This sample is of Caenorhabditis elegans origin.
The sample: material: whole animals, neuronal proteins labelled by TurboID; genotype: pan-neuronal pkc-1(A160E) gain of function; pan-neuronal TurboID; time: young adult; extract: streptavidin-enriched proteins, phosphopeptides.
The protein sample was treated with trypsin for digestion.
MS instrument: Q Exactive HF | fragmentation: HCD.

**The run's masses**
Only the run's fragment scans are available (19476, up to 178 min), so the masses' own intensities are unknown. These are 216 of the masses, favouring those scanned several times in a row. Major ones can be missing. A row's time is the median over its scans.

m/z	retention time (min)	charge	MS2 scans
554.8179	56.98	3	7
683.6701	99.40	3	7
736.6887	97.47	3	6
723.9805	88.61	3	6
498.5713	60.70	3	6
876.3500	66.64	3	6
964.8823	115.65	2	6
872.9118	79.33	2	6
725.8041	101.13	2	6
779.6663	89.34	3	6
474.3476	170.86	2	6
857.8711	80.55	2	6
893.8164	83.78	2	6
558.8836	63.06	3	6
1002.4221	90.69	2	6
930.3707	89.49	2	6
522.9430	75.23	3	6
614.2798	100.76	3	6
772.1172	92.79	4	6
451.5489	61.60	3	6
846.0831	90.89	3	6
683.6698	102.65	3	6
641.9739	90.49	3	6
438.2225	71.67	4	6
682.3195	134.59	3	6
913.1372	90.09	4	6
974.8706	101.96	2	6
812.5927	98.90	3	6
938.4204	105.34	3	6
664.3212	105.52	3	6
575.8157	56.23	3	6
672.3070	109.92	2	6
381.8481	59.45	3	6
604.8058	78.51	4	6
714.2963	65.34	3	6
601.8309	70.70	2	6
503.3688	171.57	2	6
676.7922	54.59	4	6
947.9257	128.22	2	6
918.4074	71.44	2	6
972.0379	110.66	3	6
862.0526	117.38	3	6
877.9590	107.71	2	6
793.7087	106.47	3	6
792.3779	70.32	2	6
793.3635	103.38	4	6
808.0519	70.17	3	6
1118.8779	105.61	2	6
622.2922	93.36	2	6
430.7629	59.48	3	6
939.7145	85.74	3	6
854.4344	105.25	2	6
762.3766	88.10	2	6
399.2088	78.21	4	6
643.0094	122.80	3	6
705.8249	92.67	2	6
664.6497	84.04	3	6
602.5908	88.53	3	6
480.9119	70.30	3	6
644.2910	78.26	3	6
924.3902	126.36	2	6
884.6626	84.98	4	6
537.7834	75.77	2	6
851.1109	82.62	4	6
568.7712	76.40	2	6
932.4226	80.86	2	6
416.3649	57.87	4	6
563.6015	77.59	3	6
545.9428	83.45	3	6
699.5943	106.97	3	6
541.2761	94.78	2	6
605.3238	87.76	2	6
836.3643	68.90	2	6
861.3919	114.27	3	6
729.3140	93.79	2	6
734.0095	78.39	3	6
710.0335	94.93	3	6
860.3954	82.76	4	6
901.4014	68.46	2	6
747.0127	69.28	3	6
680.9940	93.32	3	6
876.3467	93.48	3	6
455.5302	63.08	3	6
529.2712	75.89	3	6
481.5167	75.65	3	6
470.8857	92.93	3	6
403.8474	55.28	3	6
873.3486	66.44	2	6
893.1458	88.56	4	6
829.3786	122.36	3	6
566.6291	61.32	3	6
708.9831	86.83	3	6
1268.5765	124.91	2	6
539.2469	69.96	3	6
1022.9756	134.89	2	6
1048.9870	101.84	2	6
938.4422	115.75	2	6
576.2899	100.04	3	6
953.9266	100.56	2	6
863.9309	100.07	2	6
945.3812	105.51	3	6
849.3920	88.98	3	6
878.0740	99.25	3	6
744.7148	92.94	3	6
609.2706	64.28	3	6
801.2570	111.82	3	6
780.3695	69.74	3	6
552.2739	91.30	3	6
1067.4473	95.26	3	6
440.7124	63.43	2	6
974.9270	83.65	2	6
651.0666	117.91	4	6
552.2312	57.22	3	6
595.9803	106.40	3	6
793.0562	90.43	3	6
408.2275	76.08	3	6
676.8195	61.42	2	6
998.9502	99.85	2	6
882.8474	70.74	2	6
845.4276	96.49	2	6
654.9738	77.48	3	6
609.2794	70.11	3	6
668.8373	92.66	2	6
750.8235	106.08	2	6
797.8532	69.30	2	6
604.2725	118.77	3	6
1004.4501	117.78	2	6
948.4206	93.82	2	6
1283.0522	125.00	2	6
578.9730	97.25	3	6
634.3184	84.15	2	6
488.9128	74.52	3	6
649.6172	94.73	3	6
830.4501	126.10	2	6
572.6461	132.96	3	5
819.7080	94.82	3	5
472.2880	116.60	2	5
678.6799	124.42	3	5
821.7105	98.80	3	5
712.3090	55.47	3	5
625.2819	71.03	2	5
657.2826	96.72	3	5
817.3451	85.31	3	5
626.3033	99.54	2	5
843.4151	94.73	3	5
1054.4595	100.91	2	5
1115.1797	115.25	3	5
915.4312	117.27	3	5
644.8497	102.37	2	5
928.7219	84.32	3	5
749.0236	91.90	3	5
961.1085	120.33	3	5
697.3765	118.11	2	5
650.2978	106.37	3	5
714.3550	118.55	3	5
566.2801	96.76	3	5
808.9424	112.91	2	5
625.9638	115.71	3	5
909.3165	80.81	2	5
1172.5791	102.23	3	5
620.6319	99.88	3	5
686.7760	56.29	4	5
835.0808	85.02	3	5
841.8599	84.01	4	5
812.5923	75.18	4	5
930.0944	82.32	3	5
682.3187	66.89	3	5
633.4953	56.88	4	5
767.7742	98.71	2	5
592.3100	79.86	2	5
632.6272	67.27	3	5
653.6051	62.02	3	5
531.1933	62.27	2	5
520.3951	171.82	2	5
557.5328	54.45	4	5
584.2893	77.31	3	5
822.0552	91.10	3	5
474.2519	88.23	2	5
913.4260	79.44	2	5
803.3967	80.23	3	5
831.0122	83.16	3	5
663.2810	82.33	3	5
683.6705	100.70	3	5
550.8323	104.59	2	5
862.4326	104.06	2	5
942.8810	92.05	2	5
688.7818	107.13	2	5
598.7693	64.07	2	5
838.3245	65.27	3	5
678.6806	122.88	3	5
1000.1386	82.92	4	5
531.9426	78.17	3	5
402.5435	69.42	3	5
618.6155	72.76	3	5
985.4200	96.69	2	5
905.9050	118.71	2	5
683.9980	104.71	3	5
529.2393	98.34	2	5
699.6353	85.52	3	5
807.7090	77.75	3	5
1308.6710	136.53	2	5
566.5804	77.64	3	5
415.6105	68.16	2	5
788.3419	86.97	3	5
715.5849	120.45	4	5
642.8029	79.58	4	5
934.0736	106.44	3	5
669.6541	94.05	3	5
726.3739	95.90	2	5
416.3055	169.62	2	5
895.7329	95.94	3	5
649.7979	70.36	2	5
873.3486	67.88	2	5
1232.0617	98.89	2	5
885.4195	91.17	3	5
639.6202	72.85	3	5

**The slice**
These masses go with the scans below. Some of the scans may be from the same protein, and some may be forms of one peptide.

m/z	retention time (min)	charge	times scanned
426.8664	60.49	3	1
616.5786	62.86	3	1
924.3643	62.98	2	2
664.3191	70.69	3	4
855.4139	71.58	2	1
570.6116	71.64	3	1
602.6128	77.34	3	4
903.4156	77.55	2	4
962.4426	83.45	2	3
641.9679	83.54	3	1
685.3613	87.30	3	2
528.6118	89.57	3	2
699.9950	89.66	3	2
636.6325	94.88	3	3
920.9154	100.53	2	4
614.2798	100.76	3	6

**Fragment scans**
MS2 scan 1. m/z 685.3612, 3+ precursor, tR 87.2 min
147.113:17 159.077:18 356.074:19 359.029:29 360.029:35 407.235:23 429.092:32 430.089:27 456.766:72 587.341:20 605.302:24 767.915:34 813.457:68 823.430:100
Best match: KLPT(ph)PAPELDVPARDQVK, low
Ions assigned:
456.766  y8^2
813.457  y7
767.915  y14^2
407.235  y7^2
147.113  y1

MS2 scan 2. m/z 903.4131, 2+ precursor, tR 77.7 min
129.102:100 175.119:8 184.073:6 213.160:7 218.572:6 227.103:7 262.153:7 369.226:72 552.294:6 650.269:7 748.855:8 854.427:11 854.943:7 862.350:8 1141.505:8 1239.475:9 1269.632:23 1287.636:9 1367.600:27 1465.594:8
Best match: VIKPEPLS(ph)PDNS(ph)PPR, very high
Ions assigned:
369.226  y3
1367.600  y12-H3PO4
854.427  precursor-H3PO4^2
1239.475  y10
1141.505  y10-H3PO4
175.119  y1
862.350  y7
1465.594  y12
213.160  b2
650.269  y5
227.103  PE internal
552.294  y5-H3PO4

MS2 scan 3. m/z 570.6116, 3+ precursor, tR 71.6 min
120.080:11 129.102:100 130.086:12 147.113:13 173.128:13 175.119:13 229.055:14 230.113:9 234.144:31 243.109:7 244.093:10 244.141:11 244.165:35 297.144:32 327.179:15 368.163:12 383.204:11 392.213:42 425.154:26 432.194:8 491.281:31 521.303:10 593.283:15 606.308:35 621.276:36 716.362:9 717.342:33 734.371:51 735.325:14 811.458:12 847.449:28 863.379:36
Best match: SRT(ph)PVNQLQDVSASK, high
Ions assigned:
129.102  y1-H2O
734.371  y7
392.213  y4
863.379  b7
621.276  b5
606.308  y6
717.342  y7-NH3
491.281  y5
234.144  y2
847.449  y8
425.154  b3
327.179  b3-H3PO4
593.283  a5
735.325  b6
147.113  y1
130.086  y1-NH3
368.163  b6^2
383.204  b7-H3PO4^2
244.141  b2
244.093  QD internal
716.362  y7-H2O
432.194  b7^2
243.109  NQ internal

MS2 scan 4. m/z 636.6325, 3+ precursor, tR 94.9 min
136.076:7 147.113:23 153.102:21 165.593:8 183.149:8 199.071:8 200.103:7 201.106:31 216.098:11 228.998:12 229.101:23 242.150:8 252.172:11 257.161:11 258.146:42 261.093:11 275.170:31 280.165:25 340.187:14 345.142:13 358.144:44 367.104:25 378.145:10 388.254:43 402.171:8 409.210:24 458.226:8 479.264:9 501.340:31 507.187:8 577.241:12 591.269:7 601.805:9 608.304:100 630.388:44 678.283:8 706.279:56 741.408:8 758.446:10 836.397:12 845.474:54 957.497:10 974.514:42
Best match: AQS(ph)PIEPMESQELIQK, very high
Ions assigned:
608.304  b6-H3PO4
706.279  b6
845.474  y7
358.144  EPM internal
630.388  y5
388.254  y3
974.514  y8
258.146  y2-NH3
275.170  y2
501.340  y4
201.106  PM-CO internal
367.104  b3
147.113  y1
229.101  PM internal
340.187  PIE internal
345.142  ESQ internal
577.241  b5
836.397  b8-H3PO4
257.161  y2-H2O
216.098  SQ internal
957.497  y8-NH3
758.446  y6
378.145  S(ph)PI internal
601.805  y10^2
479.264  b5-H3PO4
741.408  y6-NH3
458.226  SQEL internal
678.283  a6
507.187  S(ph)PIE internal
242.150  IQ internal
200.103  b2

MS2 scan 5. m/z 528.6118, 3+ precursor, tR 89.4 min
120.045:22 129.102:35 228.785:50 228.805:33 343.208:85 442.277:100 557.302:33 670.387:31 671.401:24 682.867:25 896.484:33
Best match: KLPT(ph)PAPELDVPAR, high
Ions assigned:
442.277  y4
343.208  y3
896.484  y8
557.302  y5
670.387  y6

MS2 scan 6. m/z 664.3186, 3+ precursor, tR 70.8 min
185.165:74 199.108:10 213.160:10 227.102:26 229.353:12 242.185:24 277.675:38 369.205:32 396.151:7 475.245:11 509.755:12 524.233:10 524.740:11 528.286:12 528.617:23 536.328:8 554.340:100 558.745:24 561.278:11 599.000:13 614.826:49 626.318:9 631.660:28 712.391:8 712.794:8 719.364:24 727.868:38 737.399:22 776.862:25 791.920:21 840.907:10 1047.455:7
Relative to scan 2, the neutral mass is about 185.12 Da heavier. Shared peaks include scan 2's b2. Moved by the same mass: that scan's y3 to 554.340 (y5 here), y7 to 1047.455 (y9 here).
Best match: VIKPEPLS(ph)PDNS(ph)PPRGK, high
Ions assigned:
554.340  y5
185.165  a2
277.675  y5^2
369.205  y7-H3PO4^2
631.660  precursor-H3PO4^3
227.102  PE internal
776.862  y14-H3PO4^2
558.745  y10-H3PO4^2
242.185  IK internal
737.399  y7-H3PO4
475.245  y9-H3PO4^2
524.740  y9^2 13C
213.160  b2
199.108  PE-CO internal
524.233  y9^2
840.907  y15-H3PO4^2
712.794  y12^2
1047.455  y9

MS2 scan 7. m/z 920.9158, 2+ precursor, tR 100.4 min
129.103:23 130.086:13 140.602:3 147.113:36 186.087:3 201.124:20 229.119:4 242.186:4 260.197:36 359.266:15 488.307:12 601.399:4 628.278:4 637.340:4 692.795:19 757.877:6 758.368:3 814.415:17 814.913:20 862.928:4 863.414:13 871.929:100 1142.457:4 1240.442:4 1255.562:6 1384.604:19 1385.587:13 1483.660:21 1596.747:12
Best match: DIGS(ph)DEEREEIEVLK, very high
Ions assigned:
871.929  precursor-H3PO4^2
260.197  y2
147.113  y1
129.103  y1-H2O
1483.660  b13-H3PO4
814.913  y14-H3PO4^2 13C
201.124  a2
692.795  b12-H3PO4^2
1384.604  b12-H3PO4
814.415  y14-H3PO4^2
359.266  y3
130.086  y1-NH3
863.414  y14^2
488.307  y4
1596.747  b14-H3PO4
757.877  y13-H3PO4^2
1255.562  b11-H3PO4
1142.457  b10-H3PO4
1240.442  b10
601.399  y5
637.340  y10^2
628.278  b11-H3PO4^2
242.186  y2-H2O
229.119  b2

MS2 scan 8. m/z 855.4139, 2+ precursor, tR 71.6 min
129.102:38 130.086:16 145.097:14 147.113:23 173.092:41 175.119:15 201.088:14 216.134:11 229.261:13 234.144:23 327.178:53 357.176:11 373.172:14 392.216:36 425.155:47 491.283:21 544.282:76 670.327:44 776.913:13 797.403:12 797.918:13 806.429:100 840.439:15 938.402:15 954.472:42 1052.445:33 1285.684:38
The same neutral mass as scan 3, in a different charge state and at about the same time. Shared peaks include scan 3's b3, y1, y2, y4 and y5.
Best match: SRT(ph)PVNQLQDVSASK, moderate; or S(ph)RTPVNQLQDVSASK, very low
Ions assigned for the first candidate:
806.429  precursor-H3PO4^2
327.178  b3-H3PO4
425.155  b3
1285.684  y12
129.102  y1-H2O
392.216  y4
147.113  y1
234.144  y2
491.283  y5
130.086  y1-NH3
373.172  DVSA internal
216.134  y2-H2O
357.176  LQD internal

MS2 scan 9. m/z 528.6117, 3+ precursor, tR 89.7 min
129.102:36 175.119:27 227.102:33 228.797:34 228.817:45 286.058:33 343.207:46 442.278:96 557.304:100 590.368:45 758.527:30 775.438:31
Same precursor as scan 5 and at about the same time. The peaks in common include that scan's y3, y4 and y5.
Best match: KLPT(ph)PAPELDVPAR, high
Ions assigned:
557.304  y5
442.278  y4
343.207  y3
590.368  b6-H3PO4
227.102  PE internal
175.119  y1

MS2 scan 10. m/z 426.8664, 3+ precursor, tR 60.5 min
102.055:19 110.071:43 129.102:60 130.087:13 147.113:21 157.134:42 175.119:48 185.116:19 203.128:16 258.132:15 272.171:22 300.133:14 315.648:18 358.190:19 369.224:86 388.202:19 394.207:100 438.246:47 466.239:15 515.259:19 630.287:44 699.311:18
Best match: RKDDDLS(ph)PPR, very high
Ions assigned:
394.207  precursor-H3PO4^3
369.224  y3
175.119  y1
438.246  y4-H3PO4
630.287  b5
272.171  y2
185.116  y3^2
515.259  b4
315.648  b5^2
258.132  b4^2

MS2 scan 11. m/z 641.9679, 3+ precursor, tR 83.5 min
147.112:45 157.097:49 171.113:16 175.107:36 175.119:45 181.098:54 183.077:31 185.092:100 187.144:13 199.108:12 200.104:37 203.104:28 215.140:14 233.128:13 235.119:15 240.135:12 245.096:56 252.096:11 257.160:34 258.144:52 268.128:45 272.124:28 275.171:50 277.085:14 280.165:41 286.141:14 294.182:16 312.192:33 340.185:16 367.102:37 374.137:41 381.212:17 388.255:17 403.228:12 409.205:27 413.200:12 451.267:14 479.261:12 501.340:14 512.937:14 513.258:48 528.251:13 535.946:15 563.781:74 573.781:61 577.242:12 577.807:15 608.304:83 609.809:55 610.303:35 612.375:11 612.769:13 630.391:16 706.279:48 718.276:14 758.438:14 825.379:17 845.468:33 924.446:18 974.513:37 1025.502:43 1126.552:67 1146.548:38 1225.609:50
Compared with scan 4, this peptide measures about 16.01 Da heavier. Shared peaks include that scan's y1, y2, y3, y4, y5, y6, y7 and y8. Shifted by that mass, divided by the ion's charge: that scan's y10^2 to 609.809.
Best match: AQS(ph)PIEPM(ox)ESQELIQK, high
Ions assigned:
608.304  b6-H3PO4
609.809  y10^2
258.144  y2-NH3
275.171  y2
706.279  b6
147.112  y1
374.137  EPM(ox) internal
200.104  b2
367.102  b3
974.513  y8
257.160  y2-H2O
845.468  y7
183.077  b2-NH3
388.255  y3
340.185  PIE internal
630.391  y5
577.807  y10-CH4SO^2
758.438  y6
501.340  y4
718.276  PM(ox)ESQE internal
479.261  b5-H3PO4
577.242  b5
612.375  y5-H2O

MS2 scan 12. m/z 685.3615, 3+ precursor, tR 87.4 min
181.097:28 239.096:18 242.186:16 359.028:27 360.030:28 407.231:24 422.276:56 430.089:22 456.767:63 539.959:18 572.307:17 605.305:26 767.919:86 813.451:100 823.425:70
Best match: KLPT(ph)PAPELDVPARDQVK, low
Ions assigned:
813.451  y7
767.919  y14^2
456.767  y8^2
422.276  b4-H3PO4
407.231  y7^2
242.186  b2

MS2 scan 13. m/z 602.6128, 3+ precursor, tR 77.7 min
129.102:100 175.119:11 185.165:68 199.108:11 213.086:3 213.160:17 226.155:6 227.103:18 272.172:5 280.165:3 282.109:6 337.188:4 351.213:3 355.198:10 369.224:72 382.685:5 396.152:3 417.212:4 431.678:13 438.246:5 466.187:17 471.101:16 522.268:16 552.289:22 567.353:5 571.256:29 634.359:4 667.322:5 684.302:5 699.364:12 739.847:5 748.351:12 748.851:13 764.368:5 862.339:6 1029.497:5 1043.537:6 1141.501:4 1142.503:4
Same neutral mass as scan 2, at another charge and at about the same time. The peaks in common include that scan's b2, y1, y3 and y7.
Best match: VIKPEPLS(ph)PDNS(ph)PPR, very high
Ions assigned:
369.224  y3
185.165  a2
571.256  y10-H3PO4^2
552.289  y5-H3PO4
227.103  PE internal
466.187  y8-H3PO4^2
213.160  b2
748.851  y13-H3PO4^2 13C
431.678  y7^2
748.351  y13-H3PO4^2
199.108  PE-CO internal
175.119  y1
355.198  KPE internal
226.155  KP internal
862.339  y7
567.353  b5
382.685  y7-H3PO4^2
684.302  y12-H3PO4^2
438.246  y4-H3PO4
764.368  y7-H3PO4
272.172  y2
667.322  y6-H3PO4
337.188  KPE-H2O internal
1142.503  y10-H3PO4 13C
1141.501  y10-H3PO4
351.213  y3-H2O
213.086  PD internal

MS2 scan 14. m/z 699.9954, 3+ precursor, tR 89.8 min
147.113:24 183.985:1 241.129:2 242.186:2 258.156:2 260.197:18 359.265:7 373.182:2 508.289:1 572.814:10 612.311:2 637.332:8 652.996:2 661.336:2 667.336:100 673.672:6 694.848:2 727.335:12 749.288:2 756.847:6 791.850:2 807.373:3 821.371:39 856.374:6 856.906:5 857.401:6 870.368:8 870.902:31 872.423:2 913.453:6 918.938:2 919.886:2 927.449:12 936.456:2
Compared with scan 7, the neutral mass is about 257.15 Da heavier. Recurring here: scan 7's y1, y2, y3 and y10^2.
Best match: TRDIGS(ph)DEEREEIEVLK, very high
Ions assigned:
667.336  precursor-H3PO4^3
821.371  b14-H3PO4^2
870.902  b15-H3PO4^2
147.113  y1
260.197  y2
727.335  b7-H3PO4
927.449  b16-H3PO4^2
572.814  y9^2
870.368  b14^2
637.332  y10^2
359.265  y3
756.847  b13-H3PO4^2
856.374  b8-H3PO4
612.311  b6-H3PO4
694.848  y11^2
373.182  b3
919.886  b15^2
241.129  b2-NH3
749.288  b12^2
258.156  b2
242.186  y2-H2O
508.289  y8^2

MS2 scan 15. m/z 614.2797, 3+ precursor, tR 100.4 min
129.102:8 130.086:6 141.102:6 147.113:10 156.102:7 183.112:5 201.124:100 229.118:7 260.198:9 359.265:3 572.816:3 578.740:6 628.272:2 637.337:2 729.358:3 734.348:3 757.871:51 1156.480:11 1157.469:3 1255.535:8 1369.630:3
The same neutral mass as scan 7, in a different charge state and at about the same time. Shared peaks include scan 7's b2, y1, y2, y3 and y10^2.
Best match: DIGS(ph)DEEREEIEVLK, very high
Ions assigned:
201.124  a2
757.871  y13-H3PO4^2
147.113  y1
260.198  y2
129.102  y1-H2O
1255.535  b11-H3PO4
229.118  b2
130.086  y1-NH3
572.816  y9^2
729.358  y12-H3PO4^2
359.265  y3
628.272  b11-H3PO4^2
637.337  y10^2

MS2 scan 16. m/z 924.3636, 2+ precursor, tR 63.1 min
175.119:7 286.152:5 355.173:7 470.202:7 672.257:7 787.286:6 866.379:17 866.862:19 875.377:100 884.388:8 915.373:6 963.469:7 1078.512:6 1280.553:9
Best match: RES(ph)DSDDSQNSC(cam)VLR, high
Ions assigned:
875.377  precursor-H3PO4^2
1280.553  y11
963.469  y8
355.173  b3-H3PO4
470.202  b4-H3PO4
175.119  y1
672.257  b6-H3PO4
787.286  b7-H3PO4
1078.512  y9
915.373  precursor-H2O^2
286.152  b2

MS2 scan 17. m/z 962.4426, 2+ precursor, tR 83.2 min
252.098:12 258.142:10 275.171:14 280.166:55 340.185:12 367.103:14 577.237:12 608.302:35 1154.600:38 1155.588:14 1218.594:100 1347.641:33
Same neutral mass as scan 11, at another charge and at about the same time. Shared peaks include scan 11's b3, b5 and y2.
Best match: AQS(ph)PIEPM(ox)ESQELIQK, high
Ions assigned:
1218.594  y10
1154.600  y10-CH4SO
608.302  b6-H3PO4
1347.641  y11
367.103  b3
275.171  y2
577.237  b5
340.185  PIE internal
258.142  y2-NH3

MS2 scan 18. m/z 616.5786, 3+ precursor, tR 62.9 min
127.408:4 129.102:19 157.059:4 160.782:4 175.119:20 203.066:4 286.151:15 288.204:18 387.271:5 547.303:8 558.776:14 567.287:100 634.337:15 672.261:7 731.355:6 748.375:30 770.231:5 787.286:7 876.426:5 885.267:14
Best match: RES(ph)DSDDSQNSC(cam)VLR, moderate; or RESDS(ph)DDSQNSC(cam)VLR, very low
Ions assigned for the first candidate:
748.375  y6
175.119  y1
288.204  y2
286.151  b2
634.337  y5
885.267  b7
547.303  y4
787.286  b7-H3PO4
672.261  b6-H3PO4
731.355  y6-NH3
770.231  b6
387.271  y3
876.426  y7
203.066  DS internal

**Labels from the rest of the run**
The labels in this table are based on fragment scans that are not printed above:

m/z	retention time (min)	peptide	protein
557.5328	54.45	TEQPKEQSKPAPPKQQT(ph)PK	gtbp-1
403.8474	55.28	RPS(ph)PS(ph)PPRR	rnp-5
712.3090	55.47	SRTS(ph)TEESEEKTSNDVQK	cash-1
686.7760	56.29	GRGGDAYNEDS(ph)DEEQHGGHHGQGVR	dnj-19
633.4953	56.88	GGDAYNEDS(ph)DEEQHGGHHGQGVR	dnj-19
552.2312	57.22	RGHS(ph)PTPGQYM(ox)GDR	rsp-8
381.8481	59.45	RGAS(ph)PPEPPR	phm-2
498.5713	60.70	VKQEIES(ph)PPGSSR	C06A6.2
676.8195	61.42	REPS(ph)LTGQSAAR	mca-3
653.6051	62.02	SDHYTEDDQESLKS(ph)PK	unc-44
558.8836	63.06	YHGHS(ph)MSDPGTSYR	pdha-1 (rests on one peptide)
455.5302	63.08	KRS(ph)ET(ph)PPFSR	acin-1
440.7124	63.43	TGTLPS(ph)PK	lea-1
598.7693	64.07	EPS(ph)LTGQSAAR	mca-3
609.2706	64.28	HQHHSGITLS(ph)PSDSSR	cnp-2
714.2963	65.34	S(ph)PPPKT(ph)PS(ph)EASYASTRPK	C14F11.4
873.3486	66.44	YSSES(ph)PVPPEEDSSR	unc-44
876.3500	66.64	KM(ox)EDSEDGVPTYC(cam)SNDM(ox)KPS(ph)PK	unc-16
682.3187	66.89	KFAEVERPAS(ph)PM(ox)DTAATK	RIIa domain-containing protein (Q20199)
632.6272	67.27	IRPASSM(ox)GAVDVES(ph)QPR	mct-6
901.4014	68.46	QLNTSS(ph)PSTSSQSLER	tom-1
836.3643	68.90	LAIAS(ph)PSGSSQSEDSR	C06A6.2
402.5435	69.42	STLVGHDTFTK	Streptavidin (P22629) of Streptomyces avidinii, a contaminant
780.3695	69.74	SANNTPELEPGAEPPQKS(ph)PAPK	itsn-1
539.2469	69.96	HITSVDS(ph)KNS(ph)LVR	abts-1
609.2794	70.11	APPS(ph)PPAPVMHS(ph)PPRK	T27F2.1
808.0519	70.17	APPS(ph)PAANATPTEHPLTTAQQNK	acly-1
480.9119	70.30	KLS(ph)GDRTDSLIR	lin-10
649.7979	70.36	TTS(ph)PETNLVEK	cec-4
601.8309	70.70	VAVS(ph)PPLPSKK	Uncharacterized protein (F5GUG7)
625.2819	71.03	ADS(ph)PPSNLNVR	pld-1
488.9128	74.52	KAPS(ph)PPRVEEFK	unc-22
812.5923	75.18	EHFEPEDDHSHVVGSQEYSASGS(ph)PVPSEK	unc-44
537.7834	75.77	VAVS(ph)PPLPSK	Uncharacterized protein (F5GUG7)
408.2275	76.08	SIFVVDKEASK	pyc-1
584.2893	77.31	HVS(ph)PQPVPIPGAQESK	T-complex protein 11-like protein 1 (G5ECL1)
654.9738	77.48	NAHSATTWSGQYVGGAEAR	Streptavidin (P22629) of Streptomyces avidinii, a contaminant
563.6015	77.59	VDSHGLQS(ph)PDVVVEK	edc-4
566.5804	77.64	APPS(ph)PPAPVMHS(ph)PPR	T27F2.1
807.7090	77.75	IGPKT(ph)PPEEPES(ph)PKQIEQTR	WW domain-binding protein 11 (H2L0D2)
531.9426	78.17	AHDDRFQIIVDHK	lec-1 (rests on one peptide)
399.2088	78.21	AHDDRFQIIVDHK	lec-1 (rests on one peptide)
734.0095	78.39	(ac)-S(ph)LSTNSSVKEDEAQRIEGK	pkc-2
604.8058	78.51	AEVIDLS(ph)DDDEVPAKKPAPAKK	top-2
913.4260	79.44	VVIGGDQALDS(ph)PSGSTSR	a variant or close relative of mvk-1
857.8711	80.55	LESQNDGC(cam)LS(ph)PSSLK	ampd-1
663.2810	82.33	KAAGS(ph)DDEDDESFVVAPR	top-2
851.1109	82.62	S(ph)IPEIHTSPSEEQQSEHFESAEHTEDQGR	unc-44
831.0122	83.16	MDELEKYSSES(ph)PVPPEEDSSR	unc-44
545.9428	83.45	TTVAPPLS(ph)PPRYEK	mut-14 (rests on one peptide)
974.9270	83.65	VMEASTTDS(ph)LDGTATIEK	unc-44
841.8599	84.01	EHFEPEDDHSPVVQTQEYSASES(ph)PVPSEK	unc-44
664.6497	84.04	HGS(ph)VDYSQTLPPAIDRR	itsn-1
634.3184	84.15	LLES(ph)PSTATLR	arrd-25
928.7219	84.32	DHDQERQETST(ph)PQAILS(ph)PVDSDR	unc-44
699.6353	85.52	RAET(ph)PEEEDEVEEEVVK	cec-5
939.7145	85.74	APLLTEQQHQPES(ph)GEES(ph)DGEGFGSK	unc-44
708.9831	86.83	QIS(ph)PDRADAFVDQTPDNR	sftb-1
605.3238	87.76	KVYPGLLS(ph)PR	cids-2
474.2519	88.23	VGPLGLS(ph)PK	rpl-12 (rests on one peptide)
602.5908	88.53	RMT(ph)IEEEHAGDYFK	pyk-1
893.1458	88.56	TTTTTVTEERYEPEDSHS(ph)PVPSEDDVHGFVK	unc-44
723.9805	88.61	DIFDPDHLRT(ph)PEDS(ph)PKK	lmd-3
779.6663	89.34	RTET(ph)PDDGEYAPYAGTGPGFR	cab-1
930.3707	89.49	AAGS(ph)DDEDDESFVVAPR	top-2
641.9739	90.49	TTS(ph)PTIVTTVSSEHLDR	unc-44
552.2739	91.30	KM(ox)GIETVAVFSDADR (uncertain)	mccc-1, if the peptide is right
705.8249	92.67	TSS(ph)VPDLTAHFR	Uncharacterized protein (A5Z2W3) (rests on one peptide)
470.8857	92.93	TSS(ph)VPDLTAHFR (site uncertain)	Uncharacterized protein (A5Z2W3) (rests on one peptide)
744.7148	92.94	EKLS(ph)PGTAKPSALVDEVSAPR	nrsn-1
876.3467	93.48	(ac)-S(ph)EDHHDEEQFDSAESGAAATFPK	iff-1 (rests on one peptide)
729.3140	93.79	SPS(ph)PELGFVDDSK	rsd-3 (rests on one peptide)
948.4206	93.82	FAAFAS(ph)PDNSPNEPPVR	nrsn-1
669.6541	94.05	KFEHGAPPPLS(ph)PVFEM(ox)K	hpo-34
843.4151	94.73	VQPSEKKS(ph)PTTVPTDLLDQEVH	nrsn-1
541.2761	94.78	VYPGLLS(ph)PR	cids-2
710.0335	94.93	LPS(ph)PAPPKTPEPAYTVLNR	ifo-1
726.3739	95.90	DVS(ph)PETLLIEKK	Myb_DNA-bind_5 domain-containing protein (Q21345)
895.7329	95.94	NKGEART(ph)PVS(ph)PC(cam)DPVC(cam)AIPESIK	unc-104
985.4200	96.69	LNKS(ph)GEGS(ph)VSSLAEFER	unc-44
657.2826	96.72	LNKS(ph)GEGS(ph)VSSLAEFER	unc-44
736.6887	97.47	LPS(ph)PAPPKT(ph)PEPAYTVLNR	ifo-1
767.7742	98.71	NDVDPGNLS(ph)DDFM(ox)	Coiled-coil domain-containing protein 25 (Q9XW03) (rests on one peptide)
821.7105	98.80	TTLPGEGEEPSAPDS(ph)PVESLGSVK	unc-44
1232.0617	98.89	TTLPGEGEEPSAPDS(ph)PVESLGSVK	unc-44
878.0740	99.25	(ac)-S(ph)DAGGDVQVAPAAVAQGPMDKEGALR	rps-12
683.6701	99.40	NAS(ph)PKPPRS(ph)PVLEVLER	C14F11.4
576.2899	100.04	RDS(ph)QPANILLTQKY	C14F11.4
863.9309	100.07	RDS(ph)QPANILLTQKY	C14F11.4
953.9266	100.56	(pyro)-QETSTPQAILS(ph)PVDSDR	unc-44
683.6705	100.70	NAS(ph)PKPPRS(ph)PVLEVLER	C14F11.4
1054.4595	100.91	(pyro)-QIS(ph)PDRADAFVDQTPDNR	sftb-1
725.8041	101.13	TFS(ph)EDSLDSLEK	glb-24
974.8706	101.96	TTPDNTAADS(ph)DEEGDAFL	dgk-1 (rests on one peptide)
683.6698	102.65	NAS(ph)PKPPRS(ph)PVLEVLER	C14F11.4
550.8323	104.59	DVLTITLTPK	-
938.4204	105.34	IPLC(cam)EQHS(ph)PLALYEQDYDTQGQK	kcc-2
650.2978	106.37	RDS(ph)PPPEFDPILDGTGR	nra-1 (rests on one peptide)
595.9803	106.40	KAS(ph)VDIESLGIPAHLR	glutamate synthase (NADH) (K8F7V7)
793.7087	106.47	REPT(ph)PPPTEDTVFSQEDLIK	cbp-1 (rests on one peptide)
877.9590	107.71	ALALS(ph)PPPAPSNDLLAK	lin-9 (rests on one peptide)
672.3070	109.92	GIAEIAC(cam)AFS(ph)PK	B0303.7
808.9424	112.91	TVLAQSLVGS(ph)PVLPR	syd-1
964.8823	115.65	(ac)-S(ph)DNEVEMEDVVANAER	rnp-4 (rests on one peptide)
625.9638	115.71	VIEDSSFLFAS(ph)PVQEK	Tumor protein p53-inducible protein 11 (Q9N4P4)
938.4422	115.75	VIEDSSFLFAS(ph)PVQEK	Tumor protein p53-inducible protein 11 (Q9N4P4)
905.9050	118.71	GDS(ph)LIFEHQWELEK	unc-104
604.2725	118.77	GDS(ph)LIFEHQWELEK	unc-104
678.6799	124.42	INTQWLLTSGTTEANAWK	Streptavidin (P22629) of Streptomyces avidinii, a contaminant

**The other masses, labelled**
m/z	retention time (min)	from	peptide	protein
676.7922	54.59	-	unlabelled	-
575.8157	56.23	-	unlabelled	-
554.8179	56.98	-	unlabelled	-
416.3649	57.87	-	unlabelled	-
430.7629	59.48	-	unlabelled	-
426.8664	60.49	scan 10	RKDDDLS(ph)PPR	bud-13
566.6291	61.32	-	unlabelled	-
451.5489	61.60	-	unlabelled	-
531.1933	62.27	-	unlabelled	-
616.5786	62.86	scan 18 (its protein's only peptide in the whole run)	RES(ph)DSDDSQNSC(cam)VLR (site uncertain)	ipp-5 (rests on one peptide)
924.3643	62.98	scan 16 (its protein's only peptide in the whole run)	RES(ph)DSDDSQNSC(cam)VLR	ipp-5 (rests on one peptide)
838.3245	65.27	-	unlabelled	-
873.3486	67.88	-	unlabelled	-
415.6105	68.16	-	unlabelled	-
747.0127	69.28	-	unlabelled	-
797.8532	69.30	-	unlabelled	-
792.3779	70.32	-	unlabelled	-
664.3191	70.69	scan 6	VIKPEPLS(ph)PDNS(ph)PPRGK	bud-13
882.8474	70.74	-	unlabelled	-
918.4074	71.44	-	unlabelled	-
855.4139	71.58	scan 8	SRT(ph)PVNQLQDVSASK (site uncertain)	ketn-1
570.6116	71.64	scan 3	SRT(ph)PVNQLQDVSASK	ketn-1
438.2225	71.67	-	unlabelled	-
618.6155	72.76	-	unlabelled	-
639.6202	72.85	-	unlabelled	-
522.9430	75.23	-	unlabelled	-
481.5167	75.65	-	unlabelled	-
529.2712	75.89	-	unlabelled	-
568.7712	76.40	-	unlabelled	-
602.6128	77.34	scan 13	VIKPEPLS(ph)PDNS(ph)PPR	bud-13
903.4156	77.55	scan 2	VIKPEPLS(ph)PDNS(ph)PPR	bud-13
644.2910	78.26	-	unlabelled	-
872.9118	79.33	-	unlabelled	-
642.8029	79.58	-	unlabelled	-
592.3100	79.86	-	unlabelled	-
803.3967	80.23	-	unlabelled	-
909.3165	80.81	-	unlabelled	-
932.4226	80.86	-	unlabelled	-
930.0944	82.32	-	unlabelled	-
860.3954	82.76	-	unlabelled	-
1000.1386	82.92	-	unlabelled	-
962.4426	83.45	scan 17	AQS(ph)PIEPM(ox)ESQELIQK	ketn-1
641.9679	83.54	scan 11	AQS(ph)PIEPM(ox)ESQELIQK	ketn-1
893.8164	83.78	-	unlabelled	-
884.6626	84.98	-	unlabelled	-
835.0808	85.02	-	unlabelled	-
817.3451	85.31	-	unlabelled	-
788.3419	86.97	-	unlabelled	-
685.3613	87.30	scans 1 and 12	KLPT(ph)PAPELDVPARDQVK (uncertain)	ketn-1, if the peptide is right
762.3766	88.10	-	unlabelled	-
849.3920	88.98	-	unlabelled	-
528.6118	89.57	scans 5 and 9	KLPT(ph)PAPELDVPAR	ketn-1
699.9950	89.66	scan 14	TRDIGS(ph)DEEREEIEVLK	bud-13
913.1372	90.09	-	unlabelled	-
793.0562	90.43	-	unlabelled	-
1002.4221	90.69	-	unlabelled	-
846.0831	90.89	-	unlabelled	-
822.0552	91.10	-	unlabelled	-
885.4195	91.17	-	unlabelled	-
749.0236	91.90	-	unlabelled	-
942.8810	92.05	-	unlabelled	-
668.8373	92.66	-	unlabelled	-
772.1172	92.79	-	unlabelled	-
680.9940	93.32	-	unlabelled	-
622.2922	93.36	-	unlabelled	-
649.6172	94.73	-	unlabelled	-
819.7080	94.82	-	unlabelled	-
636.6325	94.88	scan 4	AQS(ph)PIEPMESQELIQK	ketn-1
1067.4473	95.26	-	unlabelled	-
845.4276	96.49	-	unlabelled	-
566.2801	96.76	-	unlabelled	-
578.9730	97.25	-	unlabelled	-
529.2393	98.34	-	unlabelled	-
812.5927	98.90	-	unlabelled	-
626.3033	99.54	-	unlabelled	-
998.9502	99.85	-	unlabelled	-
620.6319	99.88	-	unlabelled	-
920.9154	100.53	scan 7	DIGS(ph)DEEREEIEVLK	bud-13
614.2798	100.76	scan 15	DIGS(ph)DEEREEIEVLK	bud-13
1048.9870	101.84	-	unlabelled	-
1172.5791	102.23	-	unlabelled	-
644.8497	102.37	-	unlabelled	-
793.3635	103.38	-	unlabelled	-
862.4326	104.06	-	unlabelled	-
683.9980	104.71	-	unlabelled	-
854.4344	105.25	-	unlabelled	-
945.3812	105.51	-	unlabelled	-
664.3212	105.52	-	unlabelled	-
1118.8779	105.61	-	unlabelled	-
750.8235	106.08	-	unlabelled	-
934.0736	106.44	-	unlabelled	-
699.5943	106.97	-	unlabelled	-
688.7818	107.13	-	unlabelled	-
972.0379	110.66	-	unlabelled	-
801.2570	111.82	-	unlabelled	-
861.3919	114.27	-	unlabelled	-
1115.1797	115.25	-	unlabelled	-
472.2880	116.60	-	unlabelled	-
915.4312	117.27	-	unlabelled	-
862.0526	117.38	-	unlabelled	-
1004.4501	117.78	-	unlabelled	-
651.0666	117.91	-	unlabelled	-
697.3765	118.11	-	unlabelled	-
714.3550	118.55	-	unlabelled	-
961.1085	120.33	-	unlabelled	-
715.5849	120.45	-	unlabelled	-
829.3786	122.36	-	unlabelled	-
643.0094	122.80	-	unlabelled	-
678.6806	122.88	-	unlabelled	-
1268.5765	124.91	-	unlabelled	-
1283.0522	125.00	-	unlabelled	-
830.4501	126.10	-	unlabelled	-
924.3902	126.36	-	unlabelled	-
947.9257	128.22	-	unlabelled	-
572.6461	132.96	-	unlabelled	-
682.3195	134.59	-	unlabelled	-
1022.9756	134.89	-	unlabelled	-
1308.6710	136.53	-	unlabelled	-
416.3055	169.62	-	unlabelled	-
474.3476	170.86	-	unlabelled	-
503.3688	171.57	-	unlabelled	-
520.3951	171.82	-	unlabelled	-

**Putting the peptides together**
- Scans 2, 6, 7, 10, 13, 14 and 15: 5 peptides of BUD13 homolog (bud-13, P30640). These scans cover residues 52-68, 92-108 and 219-228 of its 458 residues.
- Scans 3, 4, 5, 8, 9, 11 and 17: 3 peptides of Kettin homolog (ketn-1, V6CLP5). These scans cover residues 920-934, 4244-4259 and 4349-4362 of its 4963 residues. Scans 1 and 12 may belong here too.